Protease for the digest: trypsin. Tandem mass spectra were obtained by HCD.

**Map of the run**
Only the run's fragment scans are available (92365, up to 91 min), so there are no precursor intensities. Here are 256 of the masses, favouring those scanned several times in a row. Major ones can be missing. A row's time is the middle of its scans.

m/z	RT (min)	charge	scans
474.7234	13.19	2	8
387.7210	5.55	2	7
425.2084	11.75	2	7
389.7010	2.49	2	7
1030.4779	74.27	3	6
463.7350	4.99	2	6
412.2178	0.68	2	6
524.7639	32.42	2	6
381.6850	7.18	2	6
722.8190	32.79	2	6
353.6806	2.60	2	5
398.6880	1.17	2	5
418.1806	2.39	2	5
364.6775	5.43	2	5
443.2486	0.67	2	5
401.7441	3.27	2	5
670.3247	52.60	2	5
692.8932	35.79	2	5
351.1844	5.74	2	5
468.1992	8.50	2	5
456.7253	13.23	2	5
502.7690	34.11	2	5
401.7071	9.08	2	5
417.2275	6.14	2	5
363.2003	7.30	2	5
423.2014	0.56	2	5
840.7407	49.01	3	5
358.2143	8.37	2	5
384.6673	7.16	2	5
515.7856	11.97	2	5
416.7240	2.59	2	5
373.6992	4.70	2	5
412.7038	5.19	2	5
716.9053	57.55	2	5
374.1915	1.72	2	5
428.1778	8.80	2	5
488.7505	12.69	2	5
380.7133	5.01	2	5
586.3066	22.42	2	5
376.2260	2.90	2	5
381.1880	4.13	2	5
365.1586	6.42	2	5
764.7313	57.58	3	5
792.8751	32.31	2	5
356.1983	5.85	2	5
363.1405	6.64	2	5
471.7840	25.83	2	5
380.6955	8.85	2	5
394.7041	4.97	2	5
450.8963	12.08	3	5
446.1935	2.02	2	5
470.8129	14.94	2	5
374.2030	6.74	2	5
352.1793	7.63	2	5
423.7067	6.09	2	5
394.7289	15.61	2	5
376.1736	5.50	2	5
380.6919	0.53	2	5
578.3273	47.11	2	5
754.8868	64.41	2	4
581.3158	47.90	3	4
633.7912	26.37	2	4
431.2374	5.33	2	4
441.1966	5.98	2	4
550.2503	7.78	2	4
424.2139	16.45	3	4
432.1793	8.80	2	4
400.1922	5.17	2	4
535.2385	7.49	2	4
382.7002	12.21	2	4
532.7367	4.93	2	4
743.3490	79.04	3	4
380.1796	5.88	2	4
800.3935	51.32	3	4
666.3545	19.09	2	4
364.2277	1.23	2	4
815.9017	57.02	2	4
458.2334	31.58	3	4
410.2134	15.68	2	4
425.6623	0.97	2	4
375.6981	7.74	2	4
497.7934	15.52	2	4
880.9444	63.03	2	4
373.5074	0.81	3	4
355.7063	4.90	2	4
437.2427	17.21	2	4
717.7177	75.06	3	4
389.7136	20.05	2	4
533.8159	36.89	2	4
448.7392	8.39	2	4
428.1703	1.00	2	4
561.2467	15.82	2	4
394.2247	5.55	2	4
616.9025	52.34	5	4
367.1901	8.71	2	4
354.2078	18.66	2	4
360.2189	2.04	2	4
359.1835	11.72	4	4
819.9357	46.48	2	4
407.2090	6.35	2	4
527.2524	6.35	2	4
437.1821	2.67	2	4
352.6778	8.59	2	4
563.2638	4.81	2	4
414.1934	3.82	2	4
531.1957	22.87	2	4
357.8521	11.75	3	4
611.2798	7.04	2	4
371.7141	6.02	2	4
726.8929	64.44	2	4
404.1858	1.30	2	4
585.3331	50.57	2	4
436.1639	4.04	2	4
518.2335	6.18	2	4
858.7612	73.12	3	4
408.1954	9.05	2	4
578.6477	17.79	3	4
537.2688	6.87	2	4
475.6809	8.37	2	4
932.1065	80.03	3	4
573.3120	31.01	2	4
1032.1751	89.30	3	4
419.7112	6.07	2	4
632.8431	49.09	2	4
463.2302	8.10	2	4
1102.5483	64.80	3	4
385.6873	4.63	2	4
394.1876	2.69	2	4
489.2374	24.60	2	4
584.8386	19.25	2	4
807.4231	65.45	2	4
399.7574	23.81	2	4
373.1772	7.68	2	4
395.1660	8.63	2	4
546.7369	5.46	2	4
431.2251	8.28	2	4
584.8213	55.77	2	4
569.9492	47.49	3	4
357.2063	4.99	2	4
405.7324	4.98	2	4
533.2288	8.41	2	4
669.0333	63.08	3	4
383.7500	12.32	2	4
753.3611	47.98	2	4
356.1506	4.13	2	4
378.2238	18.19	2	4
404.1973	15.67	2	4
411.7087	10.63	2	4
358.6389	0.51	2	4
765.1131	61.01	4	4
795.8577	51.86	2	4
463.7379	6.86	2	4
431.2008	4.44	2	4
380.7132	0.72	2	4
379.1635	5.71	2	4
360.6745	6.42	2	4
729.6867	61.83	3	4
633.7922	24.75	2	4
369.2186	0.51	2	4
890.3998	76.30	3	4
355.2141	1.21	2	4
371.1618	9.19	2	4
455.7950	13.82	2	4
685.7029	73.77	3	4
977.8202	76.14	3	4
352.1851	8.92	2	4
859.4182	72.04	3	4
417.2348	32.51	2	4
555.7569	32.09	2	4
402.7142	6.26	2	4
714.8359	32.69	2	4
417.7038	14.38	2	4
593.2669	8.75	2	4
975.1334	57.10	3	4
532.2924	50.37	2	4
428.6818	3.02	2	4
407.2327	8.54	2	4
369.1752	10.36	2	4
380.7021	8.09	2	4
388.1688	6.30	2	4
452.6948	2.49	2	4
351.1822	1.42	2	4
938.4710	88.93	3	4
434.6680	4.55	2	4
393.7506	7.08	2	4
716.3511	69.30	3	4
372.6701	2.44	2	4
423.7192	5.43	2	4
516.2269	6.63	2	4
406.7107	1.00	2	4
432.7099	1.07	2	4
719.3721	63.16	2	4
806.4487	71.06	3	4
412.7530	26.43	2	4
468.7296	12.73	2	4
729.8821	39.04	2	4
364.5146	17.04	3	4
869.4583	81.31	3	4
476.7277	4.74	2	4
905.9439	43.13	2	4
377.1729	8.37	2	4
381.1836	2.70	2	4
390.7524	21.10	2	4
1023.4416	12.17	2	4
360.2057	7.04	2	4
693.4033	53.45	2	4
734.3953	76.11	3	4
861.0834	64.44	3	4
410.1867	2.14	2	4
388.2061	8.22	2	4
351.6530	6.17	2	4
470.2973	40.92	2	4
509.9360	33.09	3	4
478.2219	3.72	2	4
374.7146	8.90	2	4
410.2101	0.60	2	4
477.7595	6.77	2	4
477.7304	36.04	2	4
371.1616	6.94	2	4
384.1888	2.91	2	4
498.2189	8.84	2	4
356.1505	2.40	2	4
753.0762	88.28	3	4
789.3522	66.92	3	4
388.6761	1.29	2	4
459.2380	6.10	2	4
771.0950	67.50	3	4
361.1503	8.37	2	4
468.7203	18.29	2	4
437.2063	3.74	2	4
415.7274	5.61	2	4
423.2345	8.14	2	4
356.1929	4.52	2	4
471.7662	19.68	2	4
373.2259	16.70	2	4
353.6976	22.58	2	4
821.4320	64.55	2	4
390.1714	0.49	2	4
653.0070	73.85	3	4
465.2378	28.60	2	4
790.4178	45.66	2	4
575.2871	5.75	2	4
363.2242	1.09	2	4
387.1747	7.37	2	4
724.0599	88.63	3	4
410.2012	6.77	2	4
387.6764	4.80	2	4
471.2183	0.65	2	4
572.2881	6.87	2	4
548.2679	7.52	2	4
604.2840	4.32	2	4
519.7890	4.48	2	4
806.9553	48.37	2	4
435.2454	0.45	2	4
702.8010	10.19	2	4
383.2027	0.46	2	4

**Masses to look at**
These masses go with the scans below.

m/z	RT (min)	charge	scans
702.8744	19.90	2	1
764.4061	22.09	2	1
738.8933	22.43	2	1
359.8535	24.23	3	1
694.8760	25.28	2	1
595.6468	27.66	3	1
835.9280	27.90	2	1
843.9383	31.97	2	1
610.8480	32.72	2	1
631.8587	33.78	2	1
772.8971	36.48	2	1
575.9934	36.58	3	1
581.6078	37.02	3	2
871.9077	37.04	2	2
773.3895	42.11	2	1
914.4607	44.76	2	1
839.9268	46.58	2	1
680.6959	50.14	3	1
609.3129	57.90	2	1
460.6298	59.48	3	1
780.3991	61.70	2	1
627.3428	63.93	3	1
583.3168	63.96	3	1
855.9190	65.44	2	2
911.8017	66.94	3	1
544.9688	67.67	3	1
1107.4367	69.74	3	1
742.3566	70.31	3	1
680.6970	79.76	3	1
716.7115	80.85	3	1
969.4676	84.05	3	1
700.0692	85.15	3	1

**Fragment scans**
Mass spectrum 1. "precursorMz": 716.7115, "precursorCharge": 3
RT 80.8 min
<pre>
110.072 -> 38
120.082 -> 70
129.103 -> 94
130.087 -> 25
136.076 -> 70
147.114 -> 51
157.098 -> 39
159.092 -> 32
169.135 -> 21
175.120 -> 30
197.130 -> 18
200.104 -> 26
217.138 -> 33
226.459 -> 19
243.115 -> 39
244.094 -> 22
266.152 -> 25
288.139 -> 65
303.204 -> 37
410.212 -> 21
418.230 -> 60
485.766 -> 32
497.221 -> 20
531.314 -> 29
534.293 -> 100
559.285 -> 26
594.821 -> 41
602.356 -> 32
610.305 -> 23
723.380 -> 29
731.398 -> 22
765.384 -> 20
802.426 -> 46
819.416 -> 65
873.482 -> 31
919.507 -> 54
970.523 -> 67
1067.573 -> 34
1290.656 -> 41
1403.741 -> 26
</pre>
Fragment annotation:
* 120.082 = imm(F)
* 819.416 = y8
* 175.120 = y1
* 200.104 = b2
* 410.212 = y8^2
Candidate: AQLGLPELSLGVIPGFGGTQR and a potassium ion in place of a proton (+37.956 Da), position not fixed by the fragments (prob. 0.40)

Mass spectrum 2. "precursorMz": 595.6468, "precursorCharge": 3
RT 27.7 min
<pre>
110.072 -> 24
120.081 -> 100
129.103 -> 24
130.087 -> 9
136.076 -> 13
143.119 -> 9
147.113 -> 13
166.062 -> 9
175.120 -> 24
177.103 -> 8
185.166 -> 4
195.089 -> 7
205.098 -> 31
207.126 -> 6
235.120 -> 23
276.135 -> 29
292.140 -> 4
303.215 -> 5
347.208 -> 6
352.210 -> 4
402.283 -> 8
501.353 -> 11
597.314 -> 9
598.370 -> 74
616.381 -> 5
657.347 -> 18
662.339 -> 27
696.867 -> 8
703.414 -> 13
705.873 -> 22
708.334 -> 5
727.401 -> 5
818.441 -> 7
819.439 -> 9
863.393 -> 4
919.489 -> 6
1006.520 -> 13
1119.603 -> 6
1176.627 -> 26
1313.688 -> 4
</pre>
Fragment annotation:
* 120.081 = imm(F)
* 598.370 = y5-H2O
* 205.098 = b2
* 276.135 = b3
* 1176.627 = y11
* 110.072 = imm(H)
* 175.120 = y1
* 235.120 = int. PH
* 705.873 = y13^2
* 657.347 = y12^2
* 1006.520 = y9
* 703.414 = y6
* 501.353 = y4
* 819.439 = y16^2
* 402.283 = y3
* 177.103 = a2
* 696.867 = y13-H2O^2
* 818.441 = y7
* 195.089 = int. HG
* 207.126 = int. PH-CO
* 1119.603 = y10
* 919.489 = y8
* 616.381 = y5
* 303.215 = y2
* 352.210 = y6^2
* 292.140 = int. PHG
* 1313.688 = y12
Candidate: FGAVPHGLSTDSDVVKR (prob. 0.99)

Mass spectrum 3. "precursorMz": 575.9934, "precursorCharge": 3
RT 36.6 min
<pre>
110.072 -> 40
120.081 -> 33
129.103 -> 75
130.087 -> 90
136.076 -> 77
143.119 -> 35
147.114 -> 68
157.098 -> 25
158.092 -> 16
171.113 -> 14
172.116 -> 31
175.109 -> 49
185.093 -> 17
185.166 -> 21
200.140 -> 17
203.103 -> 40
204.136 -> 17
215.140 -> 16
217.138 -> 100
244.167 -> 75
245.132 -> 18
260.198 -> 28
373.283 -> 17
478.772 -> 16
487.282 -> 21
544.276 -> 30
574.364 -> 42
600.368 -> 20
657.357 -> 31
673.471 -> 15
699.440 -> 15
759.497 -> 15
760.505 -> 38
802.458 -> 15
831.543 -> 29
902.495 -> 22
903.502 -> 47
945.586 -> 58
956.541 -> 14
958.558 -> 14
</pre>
Fragment annotation:
* 130.087 = y1-NH3
* 244.167 = y2
* 129.103 = y1-H2O
* 147.114 = y1
* 110.072 = imm(H)
* 657.357 = y6
* 544.276 = y5
* 487.282 = b4
* 185.166 = a2
* 600.368 = b5
* 478.772 = b8^2
* 699.440 = b6
* 956.541 = b8
Candidate: IVHHIVQELLGQDPK (prob. 0.99)

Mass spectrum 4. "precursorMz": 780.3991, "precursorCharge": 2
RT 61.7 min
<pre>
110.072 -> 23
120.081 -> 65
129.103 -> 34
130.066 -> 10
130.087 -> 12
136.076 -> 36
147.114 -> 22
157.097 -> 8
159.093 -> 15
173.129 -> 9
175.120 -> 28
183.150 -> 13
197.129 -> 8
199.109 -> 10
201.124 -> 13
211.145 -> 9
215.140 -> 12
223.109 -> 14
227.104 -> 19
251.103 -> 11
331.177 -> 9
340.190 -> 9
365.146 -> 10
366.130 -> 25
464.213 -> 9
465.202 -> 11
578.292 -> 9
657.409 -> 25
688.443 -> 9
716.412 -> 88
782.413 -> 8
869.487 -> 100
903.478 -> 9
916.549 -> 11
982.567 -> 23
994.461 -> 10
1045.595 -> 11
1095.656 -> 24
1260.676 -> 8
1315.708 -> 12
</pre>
Fragment annotation:
* 175.120 = y1
* 1045.595 = y9
* 916.549 = y8
* 688.443 = y6
* 1260.676 = y11
Candidate: DSPSQEDLSSLIIR (prob. 0.85)

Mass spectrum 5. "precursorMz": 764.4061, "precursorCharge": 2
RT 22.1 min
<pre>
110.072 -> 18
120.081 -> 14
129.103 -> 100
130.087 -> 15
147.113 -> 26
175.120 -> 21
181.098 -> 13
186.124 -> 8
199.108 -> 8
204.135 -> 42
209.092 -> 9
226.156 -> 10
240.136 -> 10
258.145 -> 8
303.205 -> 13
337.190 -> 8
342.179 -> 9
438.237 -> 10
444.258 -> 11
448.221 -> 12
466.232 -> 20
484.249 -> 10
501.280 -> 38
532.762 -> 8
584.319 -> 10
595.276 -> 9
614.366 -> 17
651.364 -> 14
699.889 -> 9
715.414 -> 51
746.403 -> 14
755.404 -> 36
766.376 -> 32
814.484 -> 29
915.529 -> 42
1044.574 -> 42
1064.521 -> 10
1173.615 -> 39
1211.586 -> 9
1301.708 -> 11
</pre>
Fragment annotation:
* 715.414 = y7
* 915.529 = y9
* 1044.574 = y10
* 1173.615 = y11
* 501.280 = y5
* 755.404 = precursor-H2O^2
* 814.484 = y8
* 175.120 = y1
* 466.232 = b4-H2O
* 614.366 = y6
* 651.364 = y12^2
* 444.258 = y4
* 1301.708 = y12
* 240.136 = int. KE-H2O
* 484.249 = b4
* 226.156 = int. PK
* 595.276 = b5-H2O
* 699.889 = y13^2
* 209.092 = b2-H2O
* 337.190 = b3-H2O
* 199.108 = a2
* 258.145 = int. KE
Candidate: EPKEETVTLGPATR (prob. 0.99)

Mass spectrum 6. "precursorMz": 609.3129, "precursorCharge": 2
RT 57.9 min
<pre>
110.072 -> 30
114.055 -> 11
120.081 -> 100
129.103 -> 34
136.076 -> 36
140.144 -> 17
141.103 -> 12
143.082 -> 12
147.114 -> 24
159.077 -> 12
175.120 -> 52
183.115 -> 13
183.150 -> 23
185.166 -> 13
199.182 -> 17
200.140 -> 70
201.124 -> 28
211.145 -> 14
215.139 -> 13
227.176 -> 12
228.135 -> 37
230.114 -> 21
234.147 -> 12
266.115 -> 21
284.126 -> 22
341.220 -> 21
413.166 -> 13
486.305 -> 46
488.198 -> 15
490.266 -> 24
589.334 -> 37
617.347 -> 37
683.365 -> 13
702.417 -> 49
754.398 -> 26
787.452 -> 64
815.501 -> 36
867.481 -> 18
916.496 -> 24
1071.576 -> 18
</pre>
Fragment annotation:
* 787.452 = y7
* 175.120 = y1
* 486.305 = y4
* 617.347 = y5
* 916.496 = y8
* 284.126 = b3-H2O
* 488.198 = b5
* 413.166 = b4-H2O
* 114.055 = b1
Candidate: [Acetyl]-ASTEGLMPITR (prob. 0.99)
Looks chimeric with: NILITGAAGFIASHVANR (3+), giving b2 228.135, b3 341.220, y6 683.365, y7 754.398, y8 867.481, y10 1071.576

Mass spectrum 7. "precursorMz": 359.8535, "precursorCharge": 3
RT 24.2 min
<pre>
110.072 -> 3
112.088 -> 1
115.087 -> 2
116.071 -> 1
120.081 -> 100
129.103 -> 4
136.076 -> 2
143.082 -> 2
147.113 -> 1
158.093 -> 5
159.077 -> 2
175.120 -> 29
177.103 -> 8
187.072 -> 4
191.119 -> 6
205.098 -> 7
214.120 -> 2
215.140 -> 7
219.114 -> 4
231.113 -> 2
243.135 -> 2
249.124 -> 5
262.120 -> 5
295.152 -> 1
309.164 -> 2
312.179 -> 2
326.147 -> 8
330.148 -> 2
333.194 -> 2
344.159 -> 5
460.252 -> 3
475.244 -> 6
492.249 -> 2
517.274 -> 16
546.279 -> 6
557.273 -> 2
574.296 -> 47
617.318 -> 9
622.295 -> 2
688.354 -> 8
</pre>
Fragment annotation:
* 120.081 = imm(F)
* 175.120 = y1
* 617.318 = y5
* 688.354 = y6
* 215.140 = a2
* 546.279 = y4
* 191.119 = int. FA-CO
* 475.244 = y3
* 158.093 = y1-NH3
* 219.114 = int. FA
* 110.072 = imm(H)
* 312.179 = y2
* 115.087 = int. AA-CO
* 143.082 = int. AA
* 309.164 = y5^2
* 243.135 = b2
* 214.120 = int. AAA
* 136.076 = imm(Y)
* 295.152 = y2-NH3
* 112.088 = imm(R-NH3)
Candidate: LEFAAAYHR (prob. 0.99)

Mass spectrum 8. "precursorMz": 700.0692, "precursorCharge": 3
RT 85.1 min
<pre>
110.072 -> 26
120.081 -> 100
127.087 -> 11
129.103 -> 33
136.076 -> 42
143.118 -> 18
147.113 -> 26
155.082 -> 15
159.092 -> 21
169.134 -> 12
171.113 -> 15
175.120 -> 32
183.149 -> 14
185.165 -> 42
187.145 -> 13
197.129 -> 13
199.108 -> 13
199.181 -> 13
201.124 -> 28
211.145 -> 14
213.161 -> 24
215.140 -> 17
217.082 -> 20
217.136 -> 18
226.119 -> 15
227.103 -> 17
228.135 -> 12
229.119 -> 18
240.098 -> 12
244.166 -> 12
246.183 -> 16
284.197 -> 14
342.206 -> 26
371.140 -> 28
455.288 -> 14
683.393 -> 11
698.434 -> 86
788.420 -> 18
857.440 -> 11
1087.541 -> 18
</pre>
Fragment annotation:
* 120.081 = imm(F)
* 185.165 = a2
* 129.103 = y1-H2O
* 147.113 = y1
* 213.161 = b2
* 788.420 = y8
* 1087.541 = y12
* 284.197 = b3
* 228.135 = int. LGG
Candidate: VIAAFLLAVLGGNASPSAADLK (prob. 0.60)

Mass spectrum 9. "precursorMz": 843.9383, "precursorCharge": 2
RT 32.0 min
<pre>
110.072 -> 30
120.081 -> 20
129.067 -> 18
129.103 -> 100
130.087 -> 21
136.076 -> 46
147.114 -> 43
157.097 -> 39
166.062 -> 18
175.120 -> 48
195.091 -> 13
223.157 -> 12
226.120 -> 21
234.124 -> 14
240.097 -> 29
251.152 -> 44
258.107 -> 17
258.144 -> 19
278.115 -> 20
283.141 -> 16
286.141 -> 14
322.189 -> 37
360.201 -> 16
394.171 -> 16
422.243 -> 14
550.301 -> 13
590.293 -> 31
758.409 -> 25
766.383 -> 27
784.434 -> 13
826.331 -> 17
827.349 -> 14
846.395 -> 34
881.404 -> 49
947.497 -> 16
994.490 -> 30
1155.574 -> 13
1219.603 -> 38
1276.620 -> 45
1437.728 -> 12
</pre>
Fragment annotation:
* 129.103 = y1-H2O
* 136.076 = imm(Y)
* 251.152 = b2
* 147.114 = y1
* 322.189 = b3
* 110.072 = imm(H)
* 130.087 = y1-NH3
* 258.144 = y2-H2O
* 223.157 = a2
Candidate: LHALVEYNTVEAAEK (prob. 0.60)

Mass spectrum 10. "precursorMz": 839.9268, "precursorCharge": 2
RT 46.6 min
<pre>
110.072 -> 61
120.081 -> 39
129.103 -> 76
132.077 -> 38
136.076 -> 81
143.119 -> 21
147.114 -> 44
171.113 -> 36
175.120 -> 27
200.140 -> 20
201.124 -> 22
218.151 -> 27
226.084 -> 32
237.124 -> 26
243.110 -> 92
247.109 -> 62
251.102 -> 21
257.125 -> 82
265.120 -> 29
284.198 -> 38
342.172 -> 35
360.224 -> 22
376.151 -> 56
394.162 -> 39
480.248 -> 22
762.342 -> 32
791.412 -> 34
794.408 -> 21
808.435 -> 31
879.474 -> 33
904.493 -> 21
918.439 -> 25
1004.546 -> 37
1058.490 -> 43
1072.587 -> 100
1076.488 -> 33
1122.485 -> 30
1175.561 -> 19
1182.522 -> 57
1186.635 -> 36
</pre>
Fragment annotation:
* 1072.587 = y11
* 136.076 = imm(Y)
* 129.103 = y1-H2O
* 247.109 = b2-H2O
* 376.151 = b3-H2O
* 147.114 = y1
* 394.162 = b3
* 1186.635 = y12
* 791.412 = y8
* 265.120 = b2
* 218.151 = y2
* 237.124 = a2
* 201.124 = y2-NH3
* 360.224 = y4
* 904.493 = y9
* 200.140 = y2-H2O
Candidate: YTEVNPALSNMVAAAK (prob. 0.99)

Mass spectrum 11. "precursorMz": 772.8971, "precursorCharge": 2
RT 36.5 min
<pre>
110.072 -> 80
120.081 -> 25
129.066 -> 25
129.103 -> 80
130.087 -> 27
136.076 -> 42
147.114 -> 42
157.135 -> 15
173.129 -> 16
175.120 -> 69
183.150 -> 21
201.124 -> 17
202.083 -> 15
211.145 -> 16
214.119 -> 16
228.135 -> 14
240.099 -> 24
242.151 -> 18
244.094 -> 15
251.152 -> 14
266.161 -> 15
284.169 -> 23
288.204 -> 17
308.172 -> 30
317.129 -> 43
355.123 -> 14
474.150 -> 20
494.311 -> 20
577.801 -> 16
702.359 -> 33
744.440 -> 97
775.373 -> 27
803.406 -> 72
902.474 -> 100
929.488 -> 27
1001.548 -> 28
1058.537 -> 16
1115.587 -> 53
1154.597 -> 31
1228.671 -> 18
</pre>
Fragment annotation:
* 902.474 = y9
* 803.406 = y8
* 175.120 = y1
* 1115.587 = y11
* 317.129 = b3
* 702.359 = y7
* 1001.548 = y10
* 1228.671 = y12
* 288.204 = y2
Candidate: MGQLNVVTGGNGEIR (prob. 0.99)

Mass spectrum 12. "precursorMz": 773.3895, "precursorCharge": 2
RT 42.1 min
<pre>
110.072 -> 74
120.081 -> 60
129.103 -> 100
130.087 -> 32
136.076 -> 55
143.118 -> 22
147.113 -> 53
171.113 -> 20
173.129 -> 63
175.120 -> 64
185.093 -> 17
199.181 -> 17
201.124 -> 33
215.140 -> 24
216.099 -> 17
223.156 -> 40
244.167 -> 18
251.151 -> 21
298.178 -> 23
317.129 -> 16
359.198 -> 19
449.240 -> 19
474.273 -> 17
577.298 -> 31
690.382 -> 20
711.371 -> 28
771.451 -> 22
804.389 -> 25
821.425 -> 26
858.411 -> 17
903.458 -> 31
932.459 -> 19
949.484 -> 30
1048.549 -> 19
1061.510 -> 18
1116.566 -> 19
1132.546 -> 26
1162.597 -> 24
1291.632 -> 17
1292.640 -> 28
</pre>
Against scan 11, the neutral mass is about 0.98 Da heavier. Shared peaks include scan 11's b3 and y1. Moved by the same mass: that scan's y8 to 804.389, y9 to 903.458, y11 to 1116.566.
Fragment annotation:
* 175.120 = y1
* 903.458 = y9
* 804.389 = y8
* 1116.566 = y11
* 474.273 = y4
* 317.129 = b3
Candidate: MGQLNVVTGGN[Deamidated]GEIR (prob. 0.80)

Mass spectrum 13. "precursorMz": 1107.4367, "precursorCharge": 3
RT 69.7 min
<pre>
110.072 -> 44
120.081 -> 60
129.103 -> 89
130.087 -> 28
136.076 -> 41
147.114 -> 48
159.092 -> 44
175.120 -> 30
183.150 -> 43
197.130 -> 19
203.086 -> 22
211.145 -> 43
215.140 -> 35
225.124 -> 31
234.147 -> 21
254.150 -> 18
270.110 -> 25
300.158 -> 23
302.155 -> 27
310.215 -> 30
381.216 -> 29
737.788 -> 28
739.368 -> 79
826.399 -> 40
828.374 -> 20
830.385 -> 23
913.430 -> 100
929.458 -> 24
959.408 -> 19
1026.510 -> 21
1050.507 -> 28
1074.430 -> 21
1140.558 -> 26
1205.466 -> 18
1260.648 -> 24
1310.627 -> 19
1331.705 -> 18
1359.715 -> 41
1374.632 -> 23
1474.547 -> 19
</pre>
Fragment annotation:
* 129.103 = y1-H2O
* 120.081 = imm(F)
* 147.114 = y1
* 159.092 = imm(W)
* 381.216 = y3
* 737.788 = y13^2
* 130.087 = y1-NH3
* 270.110 = int. PGD
* 929.458 = b7
* 830.385 = b6
* 234.147 = y2
* 1074.430 = y9
* 828.374 = y7
* 1474.547 = y13
* 959.408 = y8
* 1205.466 = y10
Candidate: VDWDKWVDEDDEADAGPGDMDMNSMDFSK (prob. 0.90)
Looks chimeric with: GAGADIFFRDPLVLDENLSM[Oxidation]NISSPSSSAYK (3+), giving y7 739.368, y8 826.399, y9 913.430, y10 1026.510, b10 1050.507, y11 1140.558, b12 1260.648, b13 1359.715, y13 1374.632

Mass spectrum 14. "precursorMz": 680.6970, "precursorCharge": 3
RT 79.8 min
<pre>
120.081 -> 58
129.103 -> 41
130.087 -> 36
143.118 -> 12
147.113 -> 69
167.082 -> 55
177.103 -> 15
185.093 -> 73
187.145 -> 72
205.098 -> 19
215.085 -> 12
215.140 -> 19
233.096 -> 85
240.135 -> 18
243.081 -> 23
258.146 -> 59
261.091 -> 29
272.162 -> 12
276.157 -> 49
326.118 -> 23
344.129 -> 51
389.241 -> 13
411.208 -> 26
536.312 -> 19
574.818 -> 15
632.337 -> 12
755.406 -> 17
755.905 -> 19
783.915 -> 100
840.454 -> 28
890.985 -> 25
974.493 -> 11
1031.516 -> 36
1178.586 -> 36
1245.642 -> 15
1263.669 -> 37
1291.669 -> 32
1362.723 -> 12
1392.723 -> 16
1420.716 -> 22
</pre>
Fragment annotation:
* 783.915 = y13^2
* 233.096 = int. MT
* 187.145 = int. TL-CO
* 147.113 = y1
* 258.146 = y2-H2O
* 120.081 = imm(F)
* 276.157 = y2
* 129.103 = y1-H2O
* 1263.669 = y10
* 130.087 = y1-NH3
* 840.454 = y14^2
* 890.985 = y15^2
* 536.312 = y4
* 755.905 = y12^2 M+1
* 205.098 = int. GF
* 215.140 = int. TL
* 755.406 = y12^2
* 574.818 = y9^2
* 177.103 = int. GF-CO
* 1245.642 = y10-H2O
* 389.241 = y3
* 215.085 = int. MT-H2O
* 272.162 = int. TLG
* 1362.723 = y11
* 632.337 = y10^2
Candidate: KMTLGFVDLLRDDFIEK (prob. 0.99)

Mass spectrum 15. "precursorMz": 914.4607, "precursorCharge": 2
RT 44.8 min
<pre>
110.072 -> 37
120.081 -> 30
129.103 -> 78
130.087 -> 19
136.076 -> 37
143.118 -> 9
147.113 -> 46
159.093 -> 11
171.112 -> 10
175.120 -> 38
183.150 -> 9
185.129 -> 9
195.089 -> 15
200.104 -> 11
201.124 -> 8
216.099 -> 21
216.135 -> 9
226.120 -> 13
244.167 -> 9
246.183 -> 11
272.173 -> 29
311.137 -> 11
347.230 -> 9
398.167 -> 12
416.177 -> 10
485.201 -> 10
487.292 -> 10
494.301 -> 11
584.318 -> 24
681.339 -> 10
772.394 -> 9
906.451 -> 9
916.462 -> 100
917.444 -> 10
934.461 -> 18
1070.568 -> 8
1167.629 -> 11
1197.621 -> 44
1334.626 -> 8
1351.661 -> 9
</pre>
Fragment annotation:
* 129.103 = y1-H2O
* 147.113 = y1
* 1197.621 = y10
* 136.076 = imm(Y)
* 120.081 = imm(F)
* 130.087 = y1-NH3
* 398.167 = b4-H2O
* 311.137 = b3-H2O
* 494.301 = y4
* 246.183 = y2
* 485.201 = b5-H2O
* 416.177 = b4
* 772.394 = y6
* 347.230 = y3
* 1334.626 = b12
Candidate: [Acetyl]-ASQSSKPQSIYDFTVK (prob. 0.90)

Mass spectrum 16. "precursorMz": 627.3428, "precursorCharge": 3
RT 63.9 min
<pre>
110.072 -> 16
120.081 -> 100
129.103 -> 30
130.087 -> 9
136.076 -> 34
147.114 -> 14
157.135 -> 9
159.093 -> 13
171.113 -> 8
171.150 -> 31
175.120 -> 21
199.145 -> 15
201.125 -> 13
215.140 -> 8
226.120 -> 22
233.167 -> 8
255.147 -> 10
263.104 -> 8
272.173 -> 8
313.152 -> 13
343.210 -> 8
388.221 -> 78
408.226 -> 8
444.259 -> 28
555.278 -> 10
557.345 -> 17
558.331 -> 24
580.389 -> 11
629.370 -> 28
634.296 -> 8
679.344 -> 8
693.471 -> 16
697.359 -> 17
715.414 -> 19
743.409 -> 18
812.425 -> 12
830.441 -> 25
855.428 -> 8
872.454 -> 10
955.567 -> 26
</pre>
Fragment annotation:
* 388.221 = y4
* 171.150 = a2
* 129.103 = y1-H2O
* 629.370 = y7
* 558.331 = y6
* 743.409 = y8
* 199.145 = b2
* 147.114 = y1
* 313.152 = int. PQS
* 872.454 = y9
* 555.278 = int. PQSIE
* 130.087 = y1-NH3
* 855.428 = y9-NH3
Candidate: VVPQSIEAALENAGLPGSK (prob. 0.90)

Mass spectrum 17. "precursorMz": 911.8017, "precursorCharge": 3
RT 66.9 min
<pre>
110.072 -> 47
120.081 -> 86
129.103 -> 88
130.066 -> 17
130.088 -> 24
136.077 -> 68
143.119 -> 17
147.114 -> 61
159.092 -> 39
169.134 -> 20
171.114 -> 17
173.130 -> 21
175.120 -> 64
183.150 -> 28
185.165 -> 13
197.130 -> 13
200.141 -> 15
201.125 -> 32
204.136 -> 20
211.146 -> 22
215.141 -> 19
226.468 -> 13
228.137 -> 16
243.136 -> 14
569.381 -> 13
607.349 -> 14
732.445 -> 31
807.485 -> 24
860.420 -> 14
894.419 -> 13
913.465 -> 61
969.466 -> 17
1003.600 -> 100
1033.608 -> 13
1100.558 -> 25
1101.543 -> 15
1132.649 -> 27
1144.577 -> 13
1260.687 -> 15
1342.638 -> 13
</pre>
Fragment annotation:
* 1003.600 = y9
* 120.081 = imm(F)
* 175.120 = y1
* 201.125 = b2
* 1132.649 = y10
* 1100.558 = b10
* 807.485 = y7
* 173.130 = a2
* 969.466 = b9-H2O
* 1260.687 = y11
* 607.349 = y5
Candidate: TVDKPEESTIIEMQEPVSLTFALR (prob. 0.90)

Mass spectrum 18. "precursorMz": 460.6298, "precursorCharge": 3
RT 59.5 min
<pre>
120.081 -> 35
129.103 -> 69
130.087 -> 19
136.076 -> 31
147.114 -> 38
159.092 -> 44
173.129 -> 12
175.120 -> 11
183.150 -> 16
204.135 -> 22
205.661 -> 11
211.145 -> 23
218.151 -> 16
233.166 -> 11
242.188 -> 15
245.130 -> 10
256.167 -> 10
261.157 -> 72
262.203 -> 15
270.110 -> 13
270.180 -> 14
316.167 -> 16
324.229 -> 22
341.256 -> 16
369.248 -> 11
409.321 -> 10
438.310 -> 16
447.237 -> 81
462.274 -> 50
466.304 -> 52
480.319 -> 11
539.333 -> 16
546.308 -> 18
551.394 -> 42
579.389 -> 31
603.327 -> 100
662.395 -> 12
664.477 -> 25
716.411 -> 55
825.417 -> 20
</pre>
Fragment annotation:
* 603.327 = y6
* 447.237 = y4
* 261.157 = y3
* 129.103 = y1-H2O
* 716.411 = y7
* 159.092 = imm(W)
* 551.394 = b5
* 147.114 = y1
* 664.477 = b6
* 211.145 = b4-NH3^2
* 324.229 = b3-NH3
* 204.135 = y2
* 130.087 = y1-NH3
* 546.308 = y5
* 341.256 = b3
* 438.310 = b4
* 242.188 = b2
Candidate: IKVPLILGVWGGK (prob. 0.99)

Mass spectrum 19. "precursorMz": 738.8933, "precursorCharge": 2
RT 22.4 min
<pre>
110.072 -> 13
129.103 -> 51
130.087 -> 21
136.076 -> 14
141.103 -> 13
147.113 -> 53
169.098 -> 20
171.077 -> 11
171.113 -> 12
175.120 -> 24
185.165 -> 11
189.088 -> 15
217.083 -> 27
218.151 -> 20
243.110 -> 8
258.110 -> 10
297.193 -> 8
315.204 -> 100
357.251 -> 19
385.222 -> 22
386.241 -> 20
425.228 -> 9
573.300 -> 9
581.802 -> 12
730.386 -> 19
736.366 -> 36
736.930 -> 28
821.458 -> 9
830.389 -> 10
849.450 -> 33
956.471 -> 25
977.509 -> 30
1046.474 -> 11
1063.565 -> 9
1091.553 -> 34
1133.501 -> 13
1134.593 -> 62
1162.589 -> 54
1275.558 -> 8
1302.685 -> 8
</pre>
Fragment annotation:
* 315.204 = y3
* 1134.593 = a10
* 1162.589 = b10
* 147.113 = y1
* 129.103 = y1-H2O
* 736.366 = b6
* 1091.553 = b9
* 849.450 = b7
* 977.509 = b8
* 385.222 = b3
* 130.087 = y1-NH3
* 386.241 = y4
* 169.098 = int. AP
* 218.151 = y2
* 730.386 = precursor-NH3^2
* 189.088 = int. ST
* 136.076 = imm(Y)
* 141.103 = int. AP-CO
* 581.802 = b10^2
* 171.077 = int. ST-H2O
* 821.458 = a7
* 573.300 = b5
* 425.228 = b7^2
* 297.193 = y3-H2O
* 1302.685 = y12-H2O
* 243.110 = int. QN
Candidate: RIDSTYLQNAPAK (prob. 0.99)

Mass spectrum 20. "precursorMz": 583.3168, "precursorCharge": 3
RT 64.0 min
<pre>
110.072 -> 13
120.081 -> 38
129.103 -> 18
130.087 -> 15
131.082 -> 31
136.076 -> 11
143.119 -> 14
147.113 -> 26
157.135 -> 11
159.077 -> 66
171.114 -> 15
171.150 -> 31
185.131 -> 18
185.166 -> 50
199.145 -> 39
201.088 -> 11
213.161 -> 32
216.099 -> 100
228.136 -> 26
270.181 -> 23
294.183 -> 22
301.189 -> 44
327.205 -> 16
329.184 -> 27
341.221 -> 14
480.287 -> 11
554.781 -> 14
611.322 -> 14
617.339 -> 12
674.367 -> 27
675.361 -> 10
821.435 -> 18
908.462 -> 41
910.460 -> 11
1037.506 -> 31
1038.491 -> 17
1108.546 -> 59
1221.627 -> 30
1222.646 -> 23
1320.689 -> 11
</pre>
Fragment annotation:
* 216.099 = b3
* 159.077 = b2
* 1108.546 = y10
* 185.166 = int. LV-CO
* 301.189 = a4
* 908.462 = y8
* 199.145 = int. VV
* 120.081 = imm(F)
* 213.161 = int. LV
* 1037.506 = y9
* 171.150 = int. VV-CO
* 131.082 = a2
* 1221.627 = y11
* 329.184 = b4
* 674.367 = y6
* 228.136 = int. GGL
* 147.113 = y1
* 270.181 = int. GLV
* 294.183 = y2
* 185.131 = int. LA
* 129.103 = y1-H2O
* 821.435 = y7
* 327.205 = int. GGLV
* 171.114 = int. GL
* 130.087 = y1-NH3
* 143.119 = int. GL-CO
* 554.781 = y10^2
* 611.322 = y11^2
* 110.072 = imm(H)
* 617.339 = y5
* 1320.689 = y12
* 201.088 = int. AE
* 480.287 = y4
* 157.135 = int. LA-CO
Candidate: TGGLVVLAESFGHSVFK (prob. 0.98)

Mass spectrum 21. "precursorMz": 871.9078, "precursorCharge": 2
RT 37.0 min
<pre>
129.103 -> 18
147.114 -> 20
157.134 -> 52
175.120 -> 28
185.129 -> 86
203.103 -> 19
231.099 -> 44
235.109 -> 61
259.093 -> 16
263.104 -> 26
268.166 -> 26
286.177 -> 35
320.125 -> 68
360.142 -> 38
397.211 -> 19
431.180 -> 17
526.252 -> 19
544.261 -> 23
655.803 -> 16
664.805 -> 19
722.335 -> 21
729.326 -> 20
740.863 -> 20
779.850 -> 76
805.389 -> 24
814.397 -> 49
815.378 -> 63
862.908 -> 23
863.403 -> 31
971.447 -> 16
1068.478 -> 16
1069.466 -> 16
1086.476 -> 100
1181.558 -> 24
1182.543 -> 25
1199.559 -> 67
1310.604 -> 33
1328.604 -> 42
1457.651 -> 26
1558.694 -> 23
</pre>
Fragment annotation:
* 185.129 = b2
* 779.850 = y14^2
* 320.125 = int. DFG
* 1199.559 = y11
* 815.378 = y15^2
* 235.109 = int. FD-CO
* 157.134 = a2
* 1328.604 = y12-H2O
* 863.403 = b8
* 175.120 = y1
* 263.104 = int. FD
* 805.389 = y7-H2O
* 1558.694 = y14
* 862.908 = precursor-H2O^2
* 722.335 = y13^2
* 397.211 = b4
* 664.805 = y12-H2O^2
Candidate: LADPFDFGGGHIDPER (prob. 0.90)

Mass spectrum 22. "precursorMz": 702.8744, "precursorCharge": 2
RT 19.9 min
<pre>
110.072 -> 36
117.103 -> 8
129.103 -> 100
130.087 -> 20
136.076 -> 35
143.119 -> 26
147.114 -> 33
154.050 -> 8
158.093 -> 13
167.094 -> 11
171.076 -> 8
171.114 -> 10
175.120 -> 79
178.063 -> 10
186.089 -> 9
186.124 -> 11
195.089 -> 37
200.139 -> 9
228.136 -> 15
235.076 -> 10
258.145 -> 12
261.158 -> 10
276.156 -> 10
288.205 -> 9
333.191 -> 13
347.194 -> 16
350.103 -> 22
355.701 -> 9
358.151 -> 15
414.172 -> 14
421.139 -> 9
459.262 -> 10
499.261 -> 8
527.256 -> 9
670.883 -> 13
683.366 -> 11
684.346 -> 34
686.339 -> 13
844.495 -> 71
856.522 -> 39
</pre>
Fragment annotation:
* 129.103 = y1-H2O
* 856.522 = y8
* 147.114 = y1
* 350.103 = b3
* 130.087 = y1-NH3
* 347.194 = y3
* 258.145 = y2-H2O
* 235.076 = b2
* 276.156 = y2
* 421.139 = b4
* 171.076 = b2-CH4SO
Candidate: SM[Oxidation]DAKPTVLVAEK (prob. 0.99)

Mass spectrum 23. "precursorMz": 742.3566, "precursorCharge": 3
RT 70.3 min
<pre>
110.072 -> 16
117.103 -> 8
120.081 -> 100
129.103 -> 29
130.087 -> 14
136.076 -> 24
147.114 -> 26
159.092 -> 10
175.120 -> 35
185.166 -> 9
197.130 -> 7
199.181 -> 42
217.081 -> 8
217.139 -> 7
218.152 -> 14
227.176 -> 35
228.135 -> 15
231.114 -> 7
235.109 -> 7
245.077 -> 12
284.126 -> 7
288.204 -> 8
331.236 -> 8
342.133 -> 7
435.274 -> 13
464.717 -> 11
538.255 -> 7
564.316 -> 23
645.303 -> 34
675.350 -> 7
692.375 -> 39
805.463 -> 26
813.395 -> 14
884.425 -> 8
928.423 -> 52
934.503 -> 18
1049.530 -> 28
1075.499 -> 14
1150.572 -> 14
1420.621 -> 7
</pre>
Fragment annotation:
* 120.081 = imm(F)
* 928.423 = b8
* 692.375 = y5
* 175.120 = y1
* 645.303 = b5
* 1049.530 = y8
* 805.463 = y6
* 564.316 = y4
* 934.503 = y7
* 813.395 = b7
* 1150.572 = y9
* 1075.499 = b9
* 435.274 = y3
* 245.077 = int. ED
* 464.717 = b8^2
* 217.081 = int. TD
* 288.204 = y2
* 675.350 = y5-NH3
* 342.133 = int. EDP
* 538.255 = b9^2
* 284.126 = int. DPA
* 217.139 = a2
* 1420.621 = b12
Candidate: MLREDPADFTDELQEFIR (prob. 0.99)

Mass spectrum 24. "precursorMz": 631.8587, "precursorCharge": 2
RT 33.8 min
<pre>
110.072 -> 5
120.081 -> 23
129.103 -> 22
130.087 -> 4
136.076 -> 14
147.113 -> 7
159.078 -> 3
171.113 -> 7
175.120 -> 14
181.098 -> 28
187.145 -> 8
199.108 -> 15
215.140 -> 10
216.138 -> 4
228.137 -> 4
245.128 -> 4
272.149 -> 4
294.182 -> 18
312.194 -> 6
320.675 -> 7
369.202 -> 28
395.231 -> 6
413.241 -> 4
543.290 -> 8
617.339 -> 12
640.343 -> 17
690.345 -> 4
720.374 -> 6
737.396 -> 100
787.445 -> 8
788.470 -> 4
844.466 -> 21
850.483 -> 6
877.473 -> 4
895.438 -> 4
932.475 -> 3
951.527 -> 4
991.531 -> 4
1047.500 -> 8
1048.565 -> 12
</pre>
Fragment annotation:
* 737.396 = y7
* 181.098 = int. TP-H2O
* 369.202 = y7^2
* 294.182 = b3-H2O
* 640.343 = y6
* 199.108 = int. TP
* 175.120 = y1
* 215.140 = b2
* 187.145 = a2
* 543.290 = y5
* 320.675 = y6^2
* 171.113 = int. TP-CO
* 312.194 = b3
* 720.374 = y7-NH3
* 850.483 = y8
* 395.231 = b4-H2O
* 413.241 = b4
* 951.527 = y9
* 245.128 = y2-NH3
Candidate: ITPTLPPPPSSR (prob. 0.99)

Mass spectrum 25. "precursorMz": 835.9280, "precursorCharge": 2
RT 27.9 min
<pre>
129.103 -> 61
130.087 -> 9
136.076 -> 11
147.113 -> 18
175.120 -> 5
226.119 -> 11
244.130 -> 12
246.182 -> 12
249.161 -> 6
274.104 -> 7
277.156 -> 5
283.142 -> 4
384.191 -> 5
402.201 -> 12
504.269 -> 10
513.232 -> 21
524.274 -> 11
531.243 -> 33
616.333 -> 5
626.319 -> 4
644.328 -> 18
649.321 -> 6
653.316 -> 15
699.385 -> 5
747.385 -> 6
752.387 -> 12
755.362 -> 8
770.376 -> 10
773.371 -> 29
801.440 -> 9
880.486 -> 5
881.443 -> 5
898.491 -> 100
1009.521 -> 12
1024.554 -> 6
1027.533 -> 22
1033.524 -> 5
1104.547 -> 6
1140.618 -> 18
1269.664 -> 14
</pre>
Fragment annotation:
* 898.491 = y8
* 129.103 = y1-H2O
* 531.243 = b5
* 773.371 = b7
* 1027.533 = y9
* 513.232 = b5-H2O
* 1140.618 = y10
* 147.113 = y1
* 644.328 = b6
* 653.316 = int. PPTVEE
* 1269.664 = y11
* 244.130 = int. DK
* 1009.521 = y9-H2O
* 402.201 = b4
* 246.182 = y2
* 524.274 = int. PPTVE
* 504.269 = y4
* 130.087 = y1-NH3
* 801.440 = y7
* 755.362 = b7-H2O
* 274.104 = b3
* 616.333 = a6
* 880.486 = y8-H2O
* 384.191 = b4-H2O
* 699.385 = y12^2
* 626.319 = b6-H2O
Candidate: TGDKEIEPPTVEEVK (prob. 0.99)

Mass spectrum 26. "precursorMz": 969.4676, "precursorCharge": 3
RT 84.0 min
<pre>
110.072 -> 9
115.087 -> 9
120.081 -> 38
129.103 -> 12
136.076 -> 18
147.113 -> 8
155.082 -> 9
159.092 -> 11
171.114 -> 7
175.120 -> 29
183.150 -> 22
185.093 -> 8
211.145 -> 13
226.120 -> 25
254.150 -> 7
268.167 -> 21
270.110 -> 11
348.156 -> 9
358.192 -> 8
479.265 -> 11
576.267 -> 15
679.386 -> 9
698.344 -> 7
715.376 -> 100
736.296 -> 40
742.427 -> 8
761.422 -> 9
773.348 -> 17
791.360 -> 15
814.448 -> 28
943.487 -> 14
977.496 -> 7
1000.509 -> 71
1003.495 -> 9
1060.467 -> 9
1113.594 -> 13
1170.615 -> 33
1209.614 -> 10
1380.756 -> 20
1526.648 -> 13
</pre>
Fragment annotation: -
Candidate: no confident match

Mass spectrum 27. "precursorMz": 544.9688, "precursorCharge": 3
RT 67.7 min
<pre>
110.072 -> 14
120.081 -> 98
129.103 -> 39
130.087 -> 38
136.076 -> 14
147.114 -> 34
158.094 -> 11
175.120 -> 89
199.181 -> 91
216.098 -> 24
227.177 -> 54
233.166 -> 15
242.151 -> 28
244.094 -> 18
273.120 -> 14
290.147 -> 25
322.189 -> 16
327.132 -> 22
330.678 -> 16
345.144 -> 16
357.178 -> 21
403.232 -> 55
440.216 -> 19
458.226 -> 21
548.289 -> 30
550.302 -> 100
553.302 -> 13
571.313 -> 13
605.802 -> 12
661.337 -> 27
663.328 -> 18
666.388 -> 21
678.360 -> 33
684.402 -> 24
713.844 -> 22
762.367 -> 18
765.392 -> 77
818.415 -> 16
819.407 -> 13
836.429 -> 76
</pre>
Fragment annotation:
* 550.302 = y4
* 120.081 = imm(F)
* 199.181 = a2
* 175.120 = y1
* 765.392 = y6
* 836.429 = y7
* 403.232 = y3
* 227.177 = b2
* 678.360 = y5
* 242.151 = int. IQ
* 661.337 = y5-NH3
* 290.147 = y2
* 684.402 = b6
* 216.098 = int. SQ
* 327.132 = int. QDT-H2O
* 666.388 = b6-H2O
* 458.226 = int. IQDT
* 357.178 = int. IQD
* 244.094 = int. QD
* 345.144 = int. QDT
* 330.678 = y5-H2O^2
* 818.415 = y7-H2O
* 273.120 = y2-NH3
* 819.407 = y7-NH3
* 158.094 = y1-NH3
Candidate: LIIQDTIASQFLDR (prob. 0.99)

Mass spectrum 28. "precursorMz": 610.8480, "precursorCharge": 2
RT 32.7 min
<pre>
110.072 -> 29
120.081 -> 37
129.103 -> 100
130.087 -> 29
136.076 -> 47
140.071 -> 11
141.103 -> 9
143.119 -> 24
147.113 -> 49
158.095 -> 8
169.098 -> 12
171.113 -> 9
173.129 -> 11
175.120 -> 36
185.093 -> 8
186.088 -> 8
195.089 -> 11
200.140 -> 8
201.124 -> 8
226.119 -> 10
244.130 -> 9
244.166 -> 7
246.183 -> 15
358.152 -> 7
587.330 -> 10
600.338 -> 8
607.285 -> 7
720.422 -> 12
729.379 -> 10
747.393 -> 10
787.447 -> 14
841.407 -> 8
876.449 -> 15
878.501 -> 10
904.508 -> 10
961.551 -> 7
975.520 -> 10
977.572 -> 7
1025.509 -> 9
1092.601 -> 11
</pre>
Fragment annotation:
* 129.103 = y1-H2O
* 147.113 = y1
* 120.081 = imm(F)
* 130.087 = y1-NH3
* 876.449 = b8
* 246.183 = y2
* 1092.601 = y10
* 729.379 = b7
* 878.501 = y8
* 975.520 = b9
* 226.119 = b2-H2O
* 244.130 = b2
* 977.572 = y9
Candidate: KDVEGSLFVVK (prob. 0.99)

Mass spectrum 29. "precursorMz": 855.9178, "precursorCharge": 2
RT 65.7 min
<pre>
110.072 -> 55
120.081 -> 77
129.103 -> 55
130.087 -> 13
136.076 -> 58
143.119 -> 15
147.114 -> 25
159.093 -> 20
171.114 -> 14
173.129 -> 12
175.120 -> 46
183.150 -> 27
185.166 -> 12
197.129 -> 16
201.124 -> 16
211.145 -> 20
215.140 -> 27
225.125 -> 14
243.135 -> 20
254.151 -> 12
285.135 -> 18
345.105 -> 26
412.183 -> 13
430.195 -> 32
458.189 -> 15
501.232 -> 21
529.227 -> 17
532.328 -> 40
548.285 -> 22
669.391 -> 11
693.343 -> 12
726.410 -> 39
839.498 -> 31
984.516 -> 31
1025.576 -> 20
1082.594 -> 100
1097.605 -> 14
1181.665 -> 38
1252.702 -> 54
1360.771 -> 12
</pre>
Fragment annotation:
* 120.081 = imm(F)
* 136.076 = imm(Y)
* 175.120 = y1
* 215.140 = a2
* 548.285 = y4
* 243.135 = b2
* 225.125 = b2-H2O
Candidate: ELIEYLEASDPEFR (prob. 0.60)

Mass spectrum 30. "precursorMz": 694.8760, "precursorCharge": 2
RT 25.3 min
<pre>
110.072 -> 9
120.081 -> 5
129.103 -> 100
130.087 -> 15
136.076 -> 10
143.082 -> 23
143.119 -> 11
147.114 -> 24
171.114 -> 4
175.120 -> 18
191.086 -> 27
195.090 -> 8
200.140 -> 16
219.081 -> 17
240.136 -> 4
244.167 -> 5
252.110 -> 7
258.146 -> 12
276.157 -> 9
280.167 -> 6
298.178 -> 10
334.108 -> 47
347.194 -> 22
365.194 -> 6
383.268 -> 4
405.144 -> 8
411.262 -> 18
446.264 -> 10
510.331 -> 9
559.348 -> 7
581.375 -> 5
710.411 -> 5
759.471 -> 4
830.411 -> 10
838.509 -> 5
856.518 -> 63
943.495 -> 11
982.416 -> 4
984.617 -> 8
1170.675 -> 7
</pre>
Compared with scan 22, this peptide measures about 16.00 Da lighter. The peaks in common include that scan's y1, y2, y3 and y8. Shifted by that mass: scan 22's b2 to 219.081, b3 to 334.108, b4 to 405.144.
Fragment annotation:
* 129.103 = y1-H2O
* 856.518 = y8
* 334.108 = b3
* 191.086 = a2
* 147.114 = y1
* 347.194 = y3
* 411.262 = int. PTVL
* 219.081 = b2
* 200.140 = int. AK
* 130.087 = y1-NH3
* 258.146 = y2-H2O
* 143.119 = int. VA-CO
* 943.495 = b9
* 830.411 = b8
* 446.264 = y4
* 298.178 = int. PTV
* 276.157 = y2
* 510.331 = int. PTVLV
* 405.144 = b4
* 984.617 = y9
* 559.348 = y5
* 1170.675 = y11
* 280.167 = int. PTV-H2O
* 838.509 = y8-H2O
* 171.114 = int. VA
* 383.268 = int. VLVA
* 759.471 = y7
Candidate: SMDAKPTVLVAEK (prob. 0.99)

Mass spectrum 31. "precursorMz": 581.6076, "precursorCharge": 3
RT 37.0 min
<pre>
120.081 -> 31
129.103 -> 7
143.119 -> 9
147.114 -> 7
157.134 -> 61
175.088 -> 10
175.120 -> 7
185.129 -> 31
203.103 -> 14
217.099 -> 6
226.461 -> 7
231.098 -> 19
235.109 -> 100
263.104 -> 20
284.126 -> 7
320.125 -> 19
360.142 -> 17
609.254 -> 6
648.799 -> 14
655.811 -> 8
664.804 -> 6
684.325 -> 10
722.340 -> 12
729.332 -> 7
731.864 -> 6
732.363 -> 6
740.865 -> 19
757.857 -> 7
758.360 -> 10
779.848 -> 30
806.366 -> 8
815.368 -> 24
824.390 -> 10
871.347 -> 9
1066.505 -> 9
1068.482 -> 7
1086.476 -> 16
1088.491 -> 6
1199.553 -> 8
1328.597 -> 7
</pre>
Same neutral mass as scan 21, at another charge and at about the same time. Shared peaks include scan 21's b2, y1, y11, y13^2, y14^2 and y15^2.
Fragment annotation:
* 157.134 = a2
* 185.129 = b2
* 120.081 = imm(F)
* 779.848 = y14^2
* 815.368 = y15^2
* 320.125 = int. DFG
* 722.340 = y13^2
* 1066.505 = y10-H2O
* 1199.553 = y11
* 806.366 = b7
* 175.120 = y1
* 1328.597 = y12-H2O
* 284.126 = int. ADP
* 664.804 = y12-H2O^2
Candidate: LADPFDFGGGHIDPER (prob. 0.90)

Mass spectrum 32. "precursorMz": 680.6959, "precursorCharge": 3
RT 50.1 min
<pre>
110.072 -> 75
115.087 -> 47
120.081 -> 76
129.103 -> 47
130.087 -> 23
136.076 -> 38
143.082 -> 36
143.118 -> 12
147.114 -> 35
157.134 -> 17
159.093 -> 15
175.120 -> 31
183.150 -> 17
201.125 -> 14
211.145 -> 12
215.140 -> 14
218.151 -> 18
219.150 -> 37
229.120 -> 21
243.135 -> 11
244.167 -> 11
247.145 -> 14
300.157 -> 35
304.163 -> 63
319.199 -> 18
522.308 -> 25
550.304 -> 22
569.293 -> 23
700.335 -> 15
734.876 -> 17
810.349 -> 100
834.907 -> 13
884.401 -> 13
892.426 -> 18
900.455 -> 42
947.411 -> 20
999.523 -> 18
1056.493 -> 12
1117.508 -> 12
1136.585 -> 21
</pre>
Fragment annotation:
* 120.081 = imm(F)
* 110.072 = imm(H)
* 219.150 = a2
* 175.120 = y1
* 1136.585 = b10
* 247.145 = b2
Candidate: FVEPTPHSLQSLTLESVR (prob. 0.50); alternatively WAQEKGVAARPRPTSTER (prob. 0.05)

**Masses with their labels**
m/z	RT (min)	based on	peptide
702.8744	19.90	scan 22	SM[Oxidation]DAKPTVLVAEK
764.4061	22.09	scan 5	EPKEETVTLGPATR
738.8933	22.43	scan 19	RIDSTYLQNAPAK
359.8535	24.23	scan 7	LEFAAAYHR
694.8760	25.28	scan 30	SMDAKPTVLVAEK
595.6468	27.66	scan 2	FGAVPHGLSTDSDVVKR
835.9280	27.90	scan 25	TGDKEIEPPTVEEVK
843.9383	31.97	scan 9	LHALVEYNTVEAAEK (uncertain)
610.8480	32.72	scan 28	KDVEGSLFVVK
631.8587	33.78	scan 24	ITPTLPPPPSSR
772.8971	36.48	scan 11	MGQLNVVTGGNGEIR
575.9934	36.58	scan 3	IVHHIVQELLGQDPK
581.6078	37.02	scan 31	LADPFDFGGGHIDPER
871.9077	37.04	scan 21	LADPFDFGGGHIDPER
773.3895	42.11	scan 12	MGQLNVVTGGN[Deamidated]GEIR (uncertain)
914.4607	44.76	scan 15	[Acetyl]-ASQSSKPQSIYDFTVK
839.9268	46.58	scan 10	YTEVNPALSNMVAAAK
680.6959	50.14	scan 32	FVEPTPHSLQSLTLESVR (uncertain)
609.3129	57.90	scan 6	[Acetyl]-ASTEGLMPITR
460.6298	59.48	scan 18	IKVPLILGVWGGK
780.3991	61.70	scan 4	DSPSQEDLSSLIIR
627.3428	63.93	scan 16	VVPQSIEAALENAGLPGSK
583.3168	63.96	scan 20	TGGLVVLAESFGHSVFK
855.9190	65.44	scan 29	ELIEYLEASDPEFR (uncertain)
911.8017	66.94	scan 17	TVDKPEESTIIEMQEPVSLTFALR
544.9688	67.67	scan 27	LIIQDTIASQFLDR
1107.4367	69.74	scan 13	VDWDKWVDEDDEADAGPGDMDMNSMDFSK
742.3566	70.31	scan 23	MLREDPADFTDELQEFIR
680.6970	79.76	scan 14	KMTLGFVDLLRDDFIEK
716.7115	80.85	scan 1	AQLGLPELSLGVIPGFGGTQR with a potassium ion in place of a proton (+37.956 Da); the site is not settled (only a guess)
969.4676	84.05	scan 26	no label
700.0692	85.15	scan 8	VIAAFLLAVLGGNASPSAADLK (uncertain)